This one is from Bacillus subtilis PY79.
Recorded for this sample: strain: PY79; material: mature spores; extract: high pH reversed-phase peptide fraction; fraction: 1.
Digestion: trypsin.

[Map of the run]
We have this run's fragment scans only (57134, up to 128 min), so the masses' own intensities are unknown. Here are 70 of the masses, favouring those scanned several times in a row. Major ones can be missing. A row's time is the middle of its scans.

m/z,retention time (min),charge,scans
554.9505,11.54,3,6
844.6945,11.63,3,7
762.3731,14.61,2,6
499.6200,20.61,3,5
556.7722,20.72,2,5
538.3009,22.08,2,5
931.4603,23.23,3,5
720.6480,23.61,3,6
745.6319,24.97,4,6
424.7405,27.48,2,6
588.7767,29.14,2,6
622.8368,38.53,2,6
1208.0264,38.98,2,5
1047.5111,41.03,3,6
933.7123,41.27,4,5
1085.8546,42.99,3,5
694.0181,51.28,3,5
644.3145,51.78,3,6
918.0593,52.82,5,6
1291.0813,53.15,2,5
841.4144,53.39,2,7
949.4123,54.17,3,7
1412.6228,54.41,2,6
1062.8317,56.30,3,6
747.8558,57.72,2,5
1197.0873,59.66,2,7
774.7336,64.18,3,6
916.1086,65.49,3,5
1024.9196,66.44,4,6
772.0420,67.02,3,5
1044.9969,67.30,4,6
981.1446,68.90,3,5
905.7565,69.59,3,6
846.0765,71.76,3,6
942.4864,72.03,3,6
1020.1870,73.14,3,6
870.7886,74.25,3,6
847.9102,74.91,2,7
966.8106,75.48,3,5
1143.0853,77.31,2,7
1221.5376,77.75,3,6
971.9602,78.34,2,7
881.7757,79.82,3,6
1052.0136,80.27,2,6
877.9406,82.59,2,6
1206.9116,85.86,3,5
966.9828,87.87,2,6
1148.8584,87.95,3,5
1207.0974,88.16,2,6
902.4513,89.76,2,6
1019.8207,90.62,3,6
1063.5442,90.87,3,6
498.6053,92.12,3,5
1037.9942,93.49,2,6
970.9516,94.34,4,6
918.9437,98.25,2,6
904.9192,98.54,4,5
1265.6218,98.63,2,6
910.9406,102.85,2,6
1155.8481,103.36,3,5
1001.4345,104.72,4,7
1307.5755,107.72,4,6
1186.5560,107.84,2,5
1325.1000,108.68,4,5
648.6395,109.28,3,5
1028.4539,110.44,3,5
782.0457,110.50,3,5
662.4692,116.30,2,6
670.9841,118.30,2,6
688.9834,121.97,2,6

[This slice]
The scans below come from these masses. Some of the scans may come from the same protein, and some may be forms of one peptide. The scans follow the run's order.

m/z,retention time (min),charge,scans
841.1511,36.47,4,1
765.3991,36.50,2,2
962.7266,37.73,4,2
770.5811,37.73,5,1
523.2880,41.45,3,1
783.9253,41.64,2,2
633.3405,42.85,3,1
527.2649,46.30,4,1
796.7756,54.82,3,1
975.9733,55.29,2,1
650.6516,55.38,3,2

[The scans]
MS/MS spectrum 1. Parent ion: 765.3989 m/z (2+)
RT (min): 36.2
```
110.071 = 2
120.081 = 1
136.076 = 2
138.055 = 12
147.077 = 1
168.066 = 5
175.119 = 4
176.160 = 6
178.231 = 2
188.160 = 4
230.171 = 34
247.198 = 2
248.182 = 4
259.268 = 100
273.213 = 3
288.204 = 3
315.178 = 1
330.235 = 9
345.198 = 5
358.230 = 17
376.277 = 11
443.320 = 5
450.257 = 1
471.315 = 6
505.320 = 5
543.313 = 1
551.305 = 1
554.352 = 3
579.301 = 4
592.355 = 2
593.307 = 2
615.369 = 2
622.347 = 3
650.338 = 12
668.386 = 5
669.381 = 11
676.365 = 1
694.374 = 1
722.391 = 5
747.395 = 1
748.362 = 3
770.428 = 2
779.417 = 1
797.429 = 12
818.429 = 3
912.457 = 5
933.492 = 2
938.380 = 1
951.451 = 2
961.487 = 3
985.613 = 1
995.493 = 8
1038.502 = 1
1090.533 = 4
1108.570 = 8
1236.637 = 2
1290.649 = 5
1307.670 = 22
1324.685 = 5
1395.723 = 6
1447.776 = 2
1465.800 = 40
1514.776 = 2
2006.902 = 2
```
Fragment ions: imm Y at 136.076; whole tag at 230.171; a1 at 330.235; b1 at 358.230; y1 at 376.277; a2 at 443.320; b2 at 471.315; y2 at 505.320; b3-CH4SO at 554.352; y3 at 668.386; b4-CH4SO at 669.381; y4-H2O at 779.417; y4 at 797.429; y5 at 912.457; b6-CH4SO at 961.487; y6-CH4SO at 995.493; b7-CH4SO at 1090.533; y7-CH4SO at 1108.570
Peptide call: (+229.16)-QLM(+15.99)DEYEK(+229.16)
Confidence: confident
Source protein: UTP--glucose-1-phosphate uridylyltransferase (gtaB, Q05852)

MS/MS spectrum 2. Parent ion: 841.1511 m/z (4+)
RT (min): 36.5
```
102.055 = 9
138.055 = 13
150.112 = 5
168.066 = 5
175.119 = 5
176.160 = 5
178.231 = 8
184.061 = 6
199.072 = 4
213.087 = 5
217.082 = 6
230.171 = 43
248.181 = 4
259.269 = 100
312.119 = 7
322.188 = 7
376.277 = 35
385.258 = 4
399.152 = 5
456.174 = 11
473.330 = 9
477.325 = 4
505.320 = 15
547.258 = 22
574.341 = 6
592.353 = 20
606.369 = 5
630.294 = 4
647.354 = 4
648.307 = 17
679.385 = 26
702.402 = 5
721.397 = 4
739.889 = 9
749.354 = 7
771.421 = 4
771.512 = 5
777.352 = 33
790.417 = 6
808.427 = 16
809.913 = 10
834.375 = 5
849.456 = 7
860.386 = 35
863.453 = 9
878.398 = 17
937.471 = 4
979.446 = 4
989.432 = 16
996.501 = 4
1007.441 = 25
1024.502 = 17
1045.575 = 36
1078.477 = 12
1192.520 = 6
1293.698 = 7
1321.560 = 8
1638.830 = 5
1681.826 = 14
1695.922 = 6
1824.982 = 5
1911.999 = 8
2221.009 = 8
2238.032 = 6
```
Fragment ions: imm E at 102.055; DT-H2O internal at 199.072; DT internal at 217.082; whole tag at 230.171; y1 at 376.277; y2 at 505.320; b3 at 547.258; y3-H2O at 574.341; y3 at 592.353; b4-H2O at 630.294; b4 at 648.307; y4 at 679.385; SEK(+229.16)Q internal at 702.402; a5 at 749.354; b5 at 777.352; y5-H2O at 790.417; y5 at 808.427; b6-H2O at 860.386; b6 at 878.398; y6 at 937.471; a7 at 979.446; b7-H2O at 989.432; b7 at 1007.441; y7 at 1024.502; b8 at 1078.477; b9 at 1192.520; b10 at 1321.560; y11 at 1695.922; y13 at 1911.999; b16-H2O at 2221.009
Peptide call: (+229.16)-SDDTETEANEESEK(+229.16)QSVSEESSEK(+229.16)
Confidence: confident
Source protein: Uncharacterized protein YqfQ (yqfQ, P54474)

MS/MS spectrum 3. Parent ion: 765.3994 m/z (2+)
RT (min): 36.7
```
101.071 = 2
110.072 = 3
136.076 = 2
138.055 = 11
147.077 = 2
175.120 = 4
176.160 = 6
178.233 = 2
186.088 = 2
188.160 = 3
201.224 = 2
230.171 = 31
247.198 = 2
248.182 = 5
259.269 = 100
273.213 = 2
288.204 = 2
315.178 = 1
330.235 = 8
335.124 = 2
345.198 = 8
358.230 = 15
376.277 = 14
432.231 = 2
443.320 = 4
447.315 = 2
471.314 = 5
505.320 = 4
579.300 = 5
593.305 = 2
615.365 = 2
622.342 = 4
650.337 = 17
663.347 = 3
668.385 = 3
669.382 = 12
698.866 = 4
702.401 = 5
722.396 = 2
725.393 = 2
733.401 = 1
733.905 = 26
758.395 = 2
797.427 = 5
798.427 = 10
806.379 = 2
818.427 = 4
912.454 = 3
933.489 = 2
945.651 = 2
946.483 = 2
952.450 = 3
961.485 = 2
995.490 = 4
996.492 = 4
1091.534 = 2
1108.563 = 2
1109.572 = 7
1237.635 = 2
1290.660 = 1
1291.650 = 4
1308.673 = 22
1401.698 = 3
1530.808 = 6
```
Same precursor as scan 1. Shared peaks include that scan's b1, b2, y1, y2, y3, y4 and y5.
Fragment ions: imm Q at 101.071; imm Y at 136.076; whole tag at 230.171; a1 at 330.235; b1 at 358.230; y1 at 376.277; a2 at 443.320; b2 at 471.314; y2 at 505.320; y3 at 668.385; b4-CH4SO at 669.382; parent-CH4SO++ at 733.401; y4 at 797.427; b5-CH4SO at 798.427; y5 at 912.454; b6-CH4SO at 961.485; y6-CH4SO at 995.490; y6-CH4SO 13C at 996.492
Peptide call: (+229.16)-QLM(+15.99)DEYEK(+229.16)
Confidence: probable
Source protein: UTP--glucose-1-phosphate uridylyltransferase (gtaB, Q05852)

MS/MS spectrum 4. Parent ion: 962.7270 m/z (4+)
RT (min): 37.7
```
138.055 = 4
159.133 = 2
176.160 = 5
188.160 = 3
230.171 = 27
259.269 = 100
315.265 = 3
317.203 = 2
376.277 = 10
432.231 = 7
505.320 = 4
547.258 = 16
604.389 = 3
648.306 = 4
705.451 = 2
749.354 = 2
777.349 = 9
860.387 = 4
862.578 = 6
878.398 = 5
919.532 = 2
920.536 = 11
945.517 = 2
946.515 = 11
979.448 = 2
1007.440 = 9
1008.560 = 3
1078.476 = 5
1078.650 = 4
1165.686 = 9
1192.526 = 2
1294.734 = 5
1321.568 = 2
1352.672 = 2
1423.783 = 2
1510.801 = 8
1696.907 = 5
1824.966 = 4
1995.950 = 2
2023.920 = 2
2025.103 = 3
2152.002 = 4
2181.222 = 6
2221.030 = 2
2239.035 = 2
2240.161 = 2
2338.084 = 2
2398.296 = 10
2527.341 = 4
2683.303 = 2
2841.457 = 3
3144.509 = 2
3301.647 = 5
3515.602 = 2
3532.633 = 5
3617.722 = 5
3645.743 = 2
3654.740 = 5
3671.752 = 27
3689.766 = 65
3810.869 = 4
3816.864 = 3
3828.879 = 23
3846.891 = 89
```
Compared with scan 2, the neutral mass is about 486.30 Da heavier. The peaks in common include that scan's b5, b6, b7, b8, b9, b10, y1 and y2. Shifted by that mass: scan 2's y3 to 1078.650 (y5 here), y4 to 1165.686 (y6 here), y5 to 1294.734 (y7 here), y6 to 1423.783 (y8 here), y7 to 1510.801 (y9 here).
Fragment ions: whole tag at 230.171; b1 at 317.203; y1 at 376.277; b2 at 432.231; y2 at 505.320; b3 at 547.258; b4 at 648.306; a5 at 749.354; b5 at 777.349; b6-H2O at 860.387; y3 at 862.578; b6 at 878.398; a7 at 979.448; b7 at 1007.440; b8 at 1078.476; y5 at 1078.650; y6 at 1165.686; b9 at 1192.526; y7 at 1294.734; b10 at 1321.568; y8 at 1423.783; y9 at 1510.801; y11 at 1696.907; y12 at 1824.966; b15 at 2152.002; b16-H2O at 2221.030; b16 at 2239.035; b17 at 2338.084; y15 at 2398.296; y16 at 2527.341; y19 at 2841.457; y23 at 3301.647
Peptide call: (+229.16)-SDDTETEANEESEK(+229.16)QSVSEESSEK(+229.16)EK(+229.16)
Confidence: confident
Source protein: Uncharacterized protein YqfQ (yqfQ, P54474)

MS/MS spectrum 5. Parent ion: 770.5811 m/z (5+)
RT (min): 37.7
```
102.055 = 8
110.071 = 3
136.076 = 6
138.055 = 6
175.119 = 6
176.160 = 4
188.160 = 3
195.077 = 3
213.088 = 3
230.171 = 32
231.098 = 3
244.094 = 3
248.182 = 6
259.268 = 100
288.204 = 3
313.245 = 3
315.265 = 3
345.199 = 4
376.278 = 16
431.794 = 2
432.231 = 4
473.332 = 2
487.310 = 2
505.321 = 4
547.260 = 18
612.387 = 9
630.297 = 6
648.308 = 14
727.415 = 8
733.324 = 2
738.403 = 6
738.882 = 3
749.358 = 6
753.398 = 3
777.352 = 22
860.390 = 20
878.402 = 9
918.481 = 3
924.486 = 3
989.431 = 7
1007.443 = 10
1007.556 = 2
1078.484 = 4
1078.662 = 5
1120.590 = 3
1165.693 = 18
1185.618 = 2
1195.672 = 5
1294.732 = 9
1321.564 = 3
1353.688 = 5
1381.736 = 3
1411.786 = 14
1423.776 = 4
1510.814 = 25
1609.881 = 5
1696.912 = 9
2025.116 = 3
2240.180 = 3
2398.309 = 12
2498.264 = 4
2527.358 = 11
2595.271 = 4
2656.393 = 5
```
Fragment ions: imm E at 102.055; TE-H2O internal at 213.088; whole tag at 230.171; TE internal at 231.098; NE internal at 244.094; y1 at 376.278; y3++ at 431.794; b2 at 432.231; y2-H2O at 487.310; y2 at 505.321; b3 at 547.260; b4-H2O at 630.297; b4 at 648.308; a5 at 749.358; b5 at 777.352; b6-H2O at 860.390; b6 at 878.402; b7-H2O at 989.431; b7 at 1007.443; b8 at 1078.484; y5 at 1078.662; y6 at 1165.693; y7 at 1294.732; b10 at 1321.564; y8 at 1423.776; y9 at 1510.814; y10 at 1609.881; y11 at 1696.912; y15 at 2398.309; y16 at 2527.358; y17 at 2656.393
Peptide call: (+229.16)-SDDTETEANEESEK(+229.16)QSVSEESSEK(+229.16)EK(+229.16) isolated at M+1
Confidence: probable
Source protein: Uncharacterized protein YqfQ (yqfQ, P54474)

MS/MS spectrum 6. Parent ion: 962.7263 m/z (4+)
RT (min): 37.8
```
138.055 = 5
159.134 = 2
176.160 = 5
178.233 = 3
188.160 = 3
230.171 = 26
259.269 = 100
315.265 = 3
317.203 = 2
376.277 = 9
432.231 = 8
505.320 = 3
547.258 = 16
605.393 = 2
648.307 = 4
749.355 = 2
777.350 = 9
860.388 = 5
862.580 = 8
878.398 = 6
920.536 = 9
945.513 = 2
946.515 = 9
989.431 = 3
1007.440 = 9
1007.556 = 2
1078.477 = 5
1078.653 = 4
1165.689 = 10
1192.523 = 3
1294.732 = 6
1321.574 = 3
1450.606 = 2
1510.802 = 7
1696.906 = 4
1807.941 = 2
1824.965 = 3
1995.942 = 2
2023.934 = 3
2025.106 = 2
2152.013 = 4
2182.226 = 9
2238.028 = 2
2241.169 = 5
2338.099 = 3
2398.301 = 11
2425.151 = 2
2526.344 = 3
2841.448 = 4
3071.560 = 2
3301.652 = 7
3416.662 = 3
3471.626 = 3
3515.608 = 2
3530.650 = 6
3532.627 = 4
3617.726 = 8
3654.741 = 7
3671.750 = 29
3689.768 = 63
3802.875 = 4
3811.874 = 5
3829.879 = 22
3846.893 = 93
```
Same precursor as scan 4 and at about the same time. Shared peaks include that scan's y6, y7, y9, y11, y12, y15, y19 and y23.
Fragment ions: whole tag at 230.171; b1 at 317.203; y1 at 376.277; b2 at 432.231; y2 at 505.320; b3 at 547.258; b4 at 648.307; a5 at 749.355; b5 at 777.350; b6-H2O at 860.388; y3 at 862.580; b6 at 878.398; b7-H2O at 989.431; b7 at 1007.440; b8 at 1078.477; y5 at 1078.653; y6 at 1165.689; b9 at 1192.523; y7 at 1294.732; b10 at 1321.574; b11 at 1450.606; y9 at 1510.802; y11 at 1696.906; y12-NH3 at 1807.941; y12 at 1824.965; a14 at 1995.942; b14 at 2023.934; b15 at 2152.013; y13 at 2182.226; b17 at 2338.099; y15 at 2398.301; b18 at 2425.151; y19 at 2841.448; y21 at 3071.560; y23 at 3301.652; y24 at 3416.662
Peptide call: (+229.16)-SDDTETEANEESEK(+229.16)QSVSEESSEK(+229.16)EK(+229.16)
Confidence: confident
Source protein: Uncharacterized protein YqfQ (yqfQ, P54474)

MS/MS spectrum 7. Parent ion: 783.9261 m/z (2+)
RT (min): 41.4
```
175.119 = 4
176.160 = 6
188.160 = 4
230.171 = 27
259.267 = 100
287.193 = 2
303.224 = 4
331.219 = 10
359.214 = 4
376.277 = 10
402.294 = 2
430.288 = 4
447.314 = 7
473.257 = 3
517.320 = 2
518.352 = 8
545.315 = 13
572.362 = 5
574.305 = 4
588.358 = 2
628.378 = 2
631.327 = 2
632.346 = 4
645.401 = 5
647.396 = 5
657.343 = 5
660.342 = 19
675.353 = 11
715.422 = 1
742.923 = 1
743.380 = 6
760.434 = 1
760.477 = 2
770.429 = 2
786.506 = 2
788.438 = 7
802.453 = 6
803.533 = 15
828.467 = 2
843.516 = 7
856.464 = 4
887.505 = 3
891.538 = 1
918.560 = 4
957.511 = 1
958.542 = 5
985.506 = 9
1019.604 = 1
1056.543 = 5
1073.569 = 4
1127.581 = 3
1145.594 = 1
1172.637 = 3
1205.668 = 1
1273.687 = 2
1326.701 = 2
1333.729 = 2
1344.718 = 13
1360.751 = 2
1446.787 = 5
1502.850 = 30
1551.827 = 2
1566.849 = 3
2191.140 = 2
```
Fragment ions: whole tag at 230.171; a1 at 303.224; b1 at 331.219; y1 at 376.277; a2 at 402.294; b2 at 430.288; y2 at 447.314; a3 at 517.320; y3 at 518.352; b3 at 545.315; a4 at 632.346; y4 at 647.396; b4 at 660.342; b5-CH4SO at 743.380; y5 at 760.477; y6-CH4SO at 843.516; b6-CH4SO at 856.464; y7-CH4SO at 958.542; b7-CH4SO at 985.506; b8-CH4SO at 1056.543; b9-CH4SO at 1127.581; y9-CH4SO at 1172.637; parent at 1566.849
Peptide call: (+229.16)-TVDDM(+15.99)IEAAK(+229.16)
Confidence: confident
Source protein: Pyridoxine kinase (pdxK, P39610)
Likely co-fragmented peptide: (+229.16)-ENTTIVEGAGETDK(+229.16)ISAR/3 at m/z 783.76, with y1 at 175.119; b2 at 473.257; b3 at 574.305; b4 at 675.353; b5 at 788.438; y5 at 803.533; b6 at 887.505; y6 at 918.560; y7 at 1019.604; b8 at 1073.569; y9 at 1205.668; y11 at 1333.729

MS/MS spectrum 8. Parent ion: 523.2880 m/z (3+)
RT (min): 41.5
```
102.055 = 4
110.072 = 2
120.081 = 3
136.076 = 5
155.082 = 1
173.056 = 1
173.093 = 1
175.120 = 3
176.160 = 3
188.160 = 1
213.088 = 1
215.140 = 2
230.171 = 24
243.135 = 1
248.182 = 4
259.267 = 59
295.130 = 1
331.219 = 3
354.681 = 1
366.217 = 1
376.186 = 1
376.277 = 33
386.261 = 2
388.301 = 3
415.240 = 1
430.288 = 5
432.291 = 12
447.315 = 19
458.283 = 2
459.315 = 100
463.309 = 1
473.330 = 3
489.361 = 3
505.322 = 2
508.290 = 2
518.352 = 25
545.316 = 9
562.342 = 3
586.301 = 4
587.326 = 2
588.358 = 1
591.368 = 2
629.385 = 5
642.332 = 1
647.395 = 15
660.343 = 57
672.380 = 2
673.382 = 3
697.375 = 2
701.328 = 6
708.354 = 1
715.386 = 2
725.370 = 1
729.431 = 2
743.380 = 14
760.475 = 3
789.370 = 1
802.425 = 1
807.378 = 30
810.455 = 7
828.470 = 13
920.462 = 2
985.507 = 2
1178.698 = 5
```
Fragment ions: imm E at 102.055; whole tag at 230.171; b1 at 331.219; y1 at 376.277; b2 at 430.288; y2 at 447.315; y3 at 518.352; b3 at 545.316; y4-H2O at 629.385; b4-H2O at 642.332; y4 at 647.395; b4 at 660.343; b5-CH4SO at 743.380; y5 at 760.475; b5-H2O at 789.370; b5 at 807.378; b6 at 920.462; b7-CH4SO at 985.507
Peptide call: (+229.16)-TVDDM(+15.99)IEAAK(+229.16) isolated at M+1
Confidence: confident
Source protein: Pyridoxine kinase (pdxK, P39610)

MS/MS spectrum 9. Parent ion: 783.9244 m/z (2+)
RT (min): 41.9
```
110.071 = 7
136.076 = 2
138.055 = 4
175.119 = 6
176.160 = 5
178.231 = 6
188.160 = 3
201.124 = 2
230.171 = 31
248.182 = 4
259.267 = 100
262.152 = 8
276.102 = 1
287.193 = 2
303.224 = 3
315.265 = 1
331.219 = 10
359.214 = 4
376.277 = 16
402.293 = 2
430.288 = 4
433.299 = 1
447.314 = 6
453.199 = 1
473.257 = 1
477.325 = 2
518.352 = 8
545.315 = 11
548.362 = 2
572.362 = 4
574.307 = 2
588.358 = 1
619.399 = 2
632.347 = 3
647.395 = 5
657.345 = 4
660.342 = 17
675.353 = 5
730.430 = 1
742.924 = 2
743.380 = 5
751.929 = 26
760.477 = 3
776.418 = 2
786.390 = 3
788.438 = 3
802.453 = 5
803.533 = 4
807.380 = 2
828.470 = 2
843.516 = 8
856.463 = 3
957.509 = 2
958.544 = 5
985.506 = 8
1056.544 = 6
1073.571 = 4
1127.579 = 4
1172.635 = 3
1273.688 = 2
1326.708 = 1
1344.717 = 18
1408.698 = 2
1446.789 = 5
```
Same precursor as scan 7 and at about the same time. Recurring here: scan 7's b2, b3, b4, y1, y2, y3, y4 and y5.
Fragment ions: whole tag at 230.171; a1 at 303.224; b1 at 331.219; y1 at 376.277; a2 at 402.293; b2 at 430.288; y2 at 447.314; y3 at 518.352; b3 at 545.315; a4 at 632.347; y4 at 647.395; b4 at 660.342; b5-CH4SO at 743.380; parent-CH4SO++ at 751.929; y5 at 760.477; b5 at 807.380; y6-CH4SO at 843.516; b6-CH4SO at 856.463; y7-CH4SO at 958.544; b7-CH4SO at 985.506; b8-CH4SO at 1056.544; y8-CH4SO at 1073.571; b9-CH4SO at 1127.579; y9-CH4SO at 1172.635
Peptide call: (+229.16)-TVDDM(+15.99)IEAAK(+229.16)
Confidence: confident
Source protein: Pyridoxine kinase (pdxK, P39610)

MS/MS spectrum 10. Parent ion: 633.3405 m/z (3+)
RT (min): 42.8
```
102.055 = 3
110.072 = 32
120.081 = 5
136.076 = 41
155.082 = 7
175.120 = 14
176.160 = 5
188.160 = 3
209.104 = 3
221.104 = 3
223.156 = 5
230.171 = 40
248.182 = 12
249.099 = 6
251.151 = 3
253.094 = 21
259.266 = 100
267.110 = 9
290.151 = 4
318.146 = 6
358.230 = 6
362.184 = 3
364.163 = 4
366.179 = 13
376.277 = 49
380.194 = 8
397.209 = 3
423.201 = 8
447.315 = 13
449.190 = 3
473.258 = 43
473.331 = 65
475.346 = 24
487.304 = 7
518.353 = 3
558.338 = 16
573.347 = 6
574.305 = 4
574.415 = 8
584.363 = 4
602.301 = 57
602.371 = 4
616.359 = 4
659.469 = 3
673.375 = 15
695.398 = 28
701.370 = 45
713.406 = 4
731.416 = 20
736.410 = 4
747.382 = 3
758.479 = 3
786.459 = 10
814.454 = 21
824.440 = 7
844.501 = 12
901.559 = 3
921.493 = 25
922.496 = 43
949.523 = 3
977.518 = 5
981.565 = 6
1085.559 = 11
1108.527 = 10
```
Fragment ions: imm E at 102.055; imm H at 110.072; imm Y at 136.076; y1 at 175.120; whole tag at 230.171; b2 at 358.230; PEH internal at 364.163; b3 at 473.258; y4 at 487.304; y5 at 558.338; a4 at 574.305; b4 at 602.301; a5 at 673.375; y6 at 695.398; b5 at 701.370; a6 at 786.459; b6 at 814.454; y7 at 824.440; y8 at 921.493; a7 at 949.523; b7 at 977.518
Peptide call: (+229.16)-GAN(+0.98)EVLYPEHAQALR
Confidence: confident
Source protein: Pyridoxine kinase (pdxK, P39610)

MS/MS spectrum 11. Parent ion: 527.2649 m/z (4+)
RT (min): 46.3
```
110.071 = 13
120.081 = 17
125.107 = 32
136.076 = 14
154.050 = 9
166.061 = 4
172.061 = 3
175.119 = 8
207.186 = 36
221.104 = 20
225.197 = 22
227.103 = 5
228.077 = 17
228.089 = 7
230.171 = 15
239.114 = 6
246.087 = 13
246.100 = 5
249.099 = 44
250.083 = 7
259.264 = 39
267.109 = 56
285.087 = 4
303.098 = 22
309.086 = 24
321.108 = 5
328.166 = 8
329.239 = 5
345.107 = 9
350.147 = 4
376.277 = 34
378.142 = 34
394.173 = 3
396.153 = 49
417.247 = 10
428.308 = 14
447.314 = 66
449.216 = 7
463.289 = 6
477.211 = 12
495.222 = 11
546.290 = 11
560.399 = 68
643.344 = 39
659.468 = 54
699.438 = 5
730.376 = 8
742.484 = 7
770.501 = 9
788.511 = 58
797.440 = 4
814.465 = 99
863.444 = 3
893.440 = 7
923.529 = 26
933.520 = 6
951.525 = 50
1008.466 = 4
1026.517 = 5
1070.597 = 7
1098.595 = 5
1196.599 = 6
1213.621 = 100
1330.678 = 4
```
Fragment ions: imm H at 110.071; imm F at 120.081; imm Y at 136.076; y1 at 175.119; whole tag at 230.171; y3 at 417.247; IEDH internal at 495.222; y4 at 546.290; y5 at 643.344; b4 at 699.438; y6 at 730.376; b5-NH3 at 797.440; b5 at 814.465; y7 at 893.440; a6 at 923.529; b6-H2O at 933.520; b6 at 951.525; y8 at 1008.466; a7 at 1070.597; b7 at 1098.595; b8-NH3 at 1196.599; b8 at 1213.621
Peptide call: (+229.16)-RAIEDHFDYSPELER
Confidence: confident
Source protein: UTP--glucose-1-phosphate uridylyltransferase (gtaB, Q05852)

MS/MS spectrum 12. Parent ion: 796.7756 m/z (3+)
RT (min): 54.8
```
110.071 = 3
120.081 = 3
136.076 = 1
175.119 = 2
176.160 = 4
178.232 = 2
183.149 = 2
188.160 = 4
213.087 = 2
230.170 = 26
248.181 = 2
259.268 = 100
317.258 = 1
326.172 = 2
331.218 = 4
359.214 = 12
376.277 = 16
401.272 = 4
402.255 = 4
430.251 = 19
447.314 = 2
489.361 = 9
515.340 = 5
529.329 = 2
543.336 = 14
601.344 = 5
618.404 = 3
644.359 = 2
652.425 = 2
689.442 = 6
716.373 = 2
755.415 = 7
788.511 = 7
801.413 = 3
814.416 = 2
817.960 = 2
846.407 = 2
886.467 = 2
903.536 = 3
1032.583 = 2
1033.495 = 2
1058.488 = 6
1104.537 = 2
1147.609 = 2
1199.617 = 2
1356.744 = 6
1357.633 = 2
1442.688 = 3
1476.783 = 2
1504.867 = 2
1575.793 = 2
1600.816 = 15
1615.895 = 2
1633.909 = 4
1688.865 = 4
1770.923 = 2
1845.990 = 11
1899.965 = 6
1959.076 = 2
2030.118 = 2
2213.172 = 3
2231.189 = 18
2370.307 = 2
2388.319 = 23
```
Fragment ions: whole tag at 230.170; LPD internal at 326.172; a1 at 331.218; b1 at 359.214; y1 at 376.277; a2 at 402.255; b2 at 430.251; y2 at 489.361; a3 at 515.340; b3 at 543.336; y3 at 618.404; y4 at 689.442; b5 at 755.415; y5 at 788.511; PDEK(+229.16)D internal at 814.416; y6 at 903.536; y7 at 1032.583; y8 at 1147.609; b8 at 1356.744; y9 at 1504.867; b10 at 1600.816; y10-H2O at 1615.895; y10 at 1633.909; b12 at 1770.923; y12 at 1845.990; b13 at 1899.965; y13 at 1959.076; y14 at 2030.118; parent at 2388.319
Peptide call: (+229.16)-EALPDEK(+229.16)DEDVAEIK(+229.16)
Confidence: confident
Source protein: Teichuronic acid biosynthesis protein TuaF (tuaF, O32269)

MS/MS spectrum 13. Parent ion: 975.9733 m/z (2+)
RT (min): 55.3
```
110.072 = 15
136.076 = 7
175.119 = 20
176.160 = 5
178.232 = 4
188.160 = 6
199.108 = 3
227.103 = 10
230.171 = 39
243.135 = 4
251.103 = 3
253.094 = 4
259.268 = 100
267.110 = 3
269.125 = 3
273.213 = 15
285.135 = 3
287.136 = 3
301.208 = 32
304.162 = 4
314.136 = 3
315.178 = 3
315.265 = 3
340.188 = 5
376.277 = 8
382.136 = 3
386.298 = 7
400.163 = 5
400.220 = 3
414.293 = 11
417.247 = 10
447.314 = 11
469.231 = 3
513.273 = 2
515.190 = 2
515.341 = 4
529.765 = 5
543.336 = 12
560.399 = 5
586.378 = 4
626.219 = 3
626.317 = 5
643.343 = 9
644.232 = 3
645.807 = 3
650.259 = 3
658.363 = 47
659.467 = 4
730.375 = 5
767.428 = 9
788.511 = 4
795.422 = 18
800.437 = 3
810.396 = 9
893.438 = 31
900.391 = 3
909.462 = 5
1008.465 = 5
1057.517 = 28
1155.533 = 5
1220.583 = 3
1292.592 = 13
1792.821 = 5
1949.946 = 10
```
Fragment ions: imm H at 110.072; imm Y at 136.076; y1 at 175.119; PE-CO internal at 199.108; PE internal at 227.103; whole tag at 230.171; IE internal at 243.135; YS internal at 251.103; DH internal at 253.094; a1 at 273.213; HF internal at 285.135; y2-NH3 at 287.136; b1 at 301.208; y2 at 304.162; SPE internal at 314.136; PEL internal at 340.188; EDH internal at 382.136; a2 at 386.298; DHF internal at 400.163; y3-NH3 at 400.220; b2 at 414.293; y3 at 417.247; PELE internal at 469.231; DHFD internal at 515.190; a3 at 515.341; b3 at 543.336; y5-NH3 at 626.317; y5 at 643.343; b4 at 658.363; y6 at 730.375; a5 at 767.428; b5 at 795.422; y7 at 893.438; y8 at 1008.465; b7 at 1057.517; y9 at 1155.533; b8 at 1220.583; y10 at 1292.592; parent at 1949.946
Peptide call: (+229.16)-AIEDHFDYSPELER isolated at M+1
Confidence: confident
Source protein: UTP--glucose-1-phosphate uridylyltransferase (gtaB, Q05852)

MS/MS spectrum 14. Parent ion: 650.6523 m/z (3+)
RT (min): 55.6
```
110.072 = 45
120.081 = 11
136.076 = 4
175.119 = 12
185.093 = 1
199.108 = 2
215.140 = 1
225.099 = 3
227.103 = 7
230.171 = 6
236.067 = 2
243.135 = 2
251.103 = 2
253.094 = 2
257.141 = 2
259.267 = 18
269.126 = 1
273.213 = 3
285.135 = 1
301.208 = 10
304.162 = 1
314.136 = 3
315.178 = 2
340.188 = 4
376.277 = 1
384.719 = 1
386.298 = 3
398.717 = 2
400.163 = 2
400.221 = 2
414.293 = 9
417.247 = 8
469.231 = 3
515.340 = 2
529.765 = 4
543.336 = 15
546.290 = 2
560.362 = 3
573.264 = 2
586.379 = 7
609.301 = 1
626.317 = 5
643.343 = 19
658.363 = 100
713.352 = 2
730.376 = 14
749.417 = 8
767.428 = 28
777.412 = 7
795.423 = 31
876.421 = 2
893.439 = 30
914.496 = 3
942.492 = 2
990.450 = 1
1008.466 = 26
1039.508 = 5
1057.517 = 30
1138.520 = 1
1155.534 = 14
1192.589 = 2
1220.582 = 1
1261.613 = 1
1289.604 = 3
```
Relative to scan 11, this peptide measures about 156.10 Da lighter. Shared peaks include that scan's y1, y3, y4, y5, y6, y7 and y8. Moved by the same mass: scan 11's b4 to 543.336 (b3 here), b5 to 658.363 (b4 here), b6 to 795.423 (b5 here), b7 to 942.492 (b6 here), b8 to 1057.517 (b7 here).
Fragment ions: imm H at 110.072; imm F at 120.081; imm Y at 136.076; y1 at 175.119; SP internal at 185.093; PE-CO internal at 199.108; IE-CO internal at 215.140; DH-CO internal at 225.099; PE internal at 227.103; whole tag at 230.171; IE internal at 243.135; YS internal at 251.103; DH internal at 253.094; HF-CO internal at 257.141; a1 at 273.213; HF internal at 285.135; b1 at 301.208; y2 at 304.162; SPE internal at 314.136; PEL internal at 340.188; a2 at 386.298; DHF internal at 400.163; y3-NH3 at 400.221; b2 at 414.293; y3 at 417.247; PELE internal at 469.231; a3 at 515.340; b3 at 543.336; y4 at 546.290; y5-NH3 at 626.317; y5 at 643.343; b4 at 658.363; y6-NH3 at 713.352; y6 at 730.376; a5 at 767.428; b5-H2O at 777.412; b5 at 795.423; y7 at 893.439; a6 at 914.496; b6 at 942.492; y8-H2O at 990.450; y8 at 1008.466; b7-H2O at 1039.508; b7 at 1057.517; y9 at 1155.534; a8 at 1192.589; b8 at 1220.582; b9-H2O at 1289.604
Peptide call: (+229.16)-AIEDHFDYSPELER
Confidence: confident
Source protein: UTP--glucose-1-phosphate uridylyltransferase (gtaB, Q05852)

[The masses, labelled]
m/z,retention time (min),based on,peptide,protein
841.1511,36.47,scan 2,(+229.16)-SDDTETEANEESEK(+229.16)QSVSEESSEK(+229.16),yqfQ
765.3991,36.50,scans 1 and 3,(+229.16)-QLM(+15.99)DEYEK(+229.16),gtaB
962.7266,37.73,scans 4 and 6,(+229.16)-SDDTETEANEESEK(+229.16)QSVSEESSEK(+229.16)EK(+229.16),yqfQ
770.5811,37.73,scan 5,(+229.16)-SDDTETEANEESEK(+229.16)QSVSEESSEK(+229.16)EK(+229.16) isolated at M+1,yqfQ
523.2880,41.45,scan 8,(+229.16)-TVDDM(+15.99)IEAAK(+229.16) isolated at M+1,pdxK
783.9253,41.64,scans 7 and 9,(+229.16)-TVDDM(+15.99)IEAAK(+229.16),pdxK
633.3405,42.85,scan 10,(+229.16)-GAN(+0.98)EVLYPEHAQALR,pdxK
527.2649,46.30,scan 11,(+229.16)-RAIEDHFDYSPELER,gtaB
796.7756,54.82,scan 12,(+229.16)-EALPDEK(+229.16)DEDVAEIK(+229.16),tuaF
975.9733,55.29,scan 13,(+229.16)-AIEDHFDYSPELER isolated at M+1,gtaB
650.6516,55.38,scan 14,(+229.16)-AIEDHFDYSPELER,gtaB

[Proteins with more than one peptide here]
- Scans 1, 3, 11, 13 and 14: 3 peptides of UTP--glucose-1-phosphate uridylyltransferase (gtaB, Q05852). These scans cover residues 62-76 and 144-151 of its 292 residues.
- Scans 2, 4, 5 and 6: 2 peptides of Uncharacterized protein YqfQ (yqfQ, P54474). These scans cover residues 160-185 of its 247 residues.
- Scans 7, 8, 9 and 10: 2 peptides of Pyridoxine kinase (pdxK, P39610). These scans cover residues 114-128 and 156-165 of its 271 residues.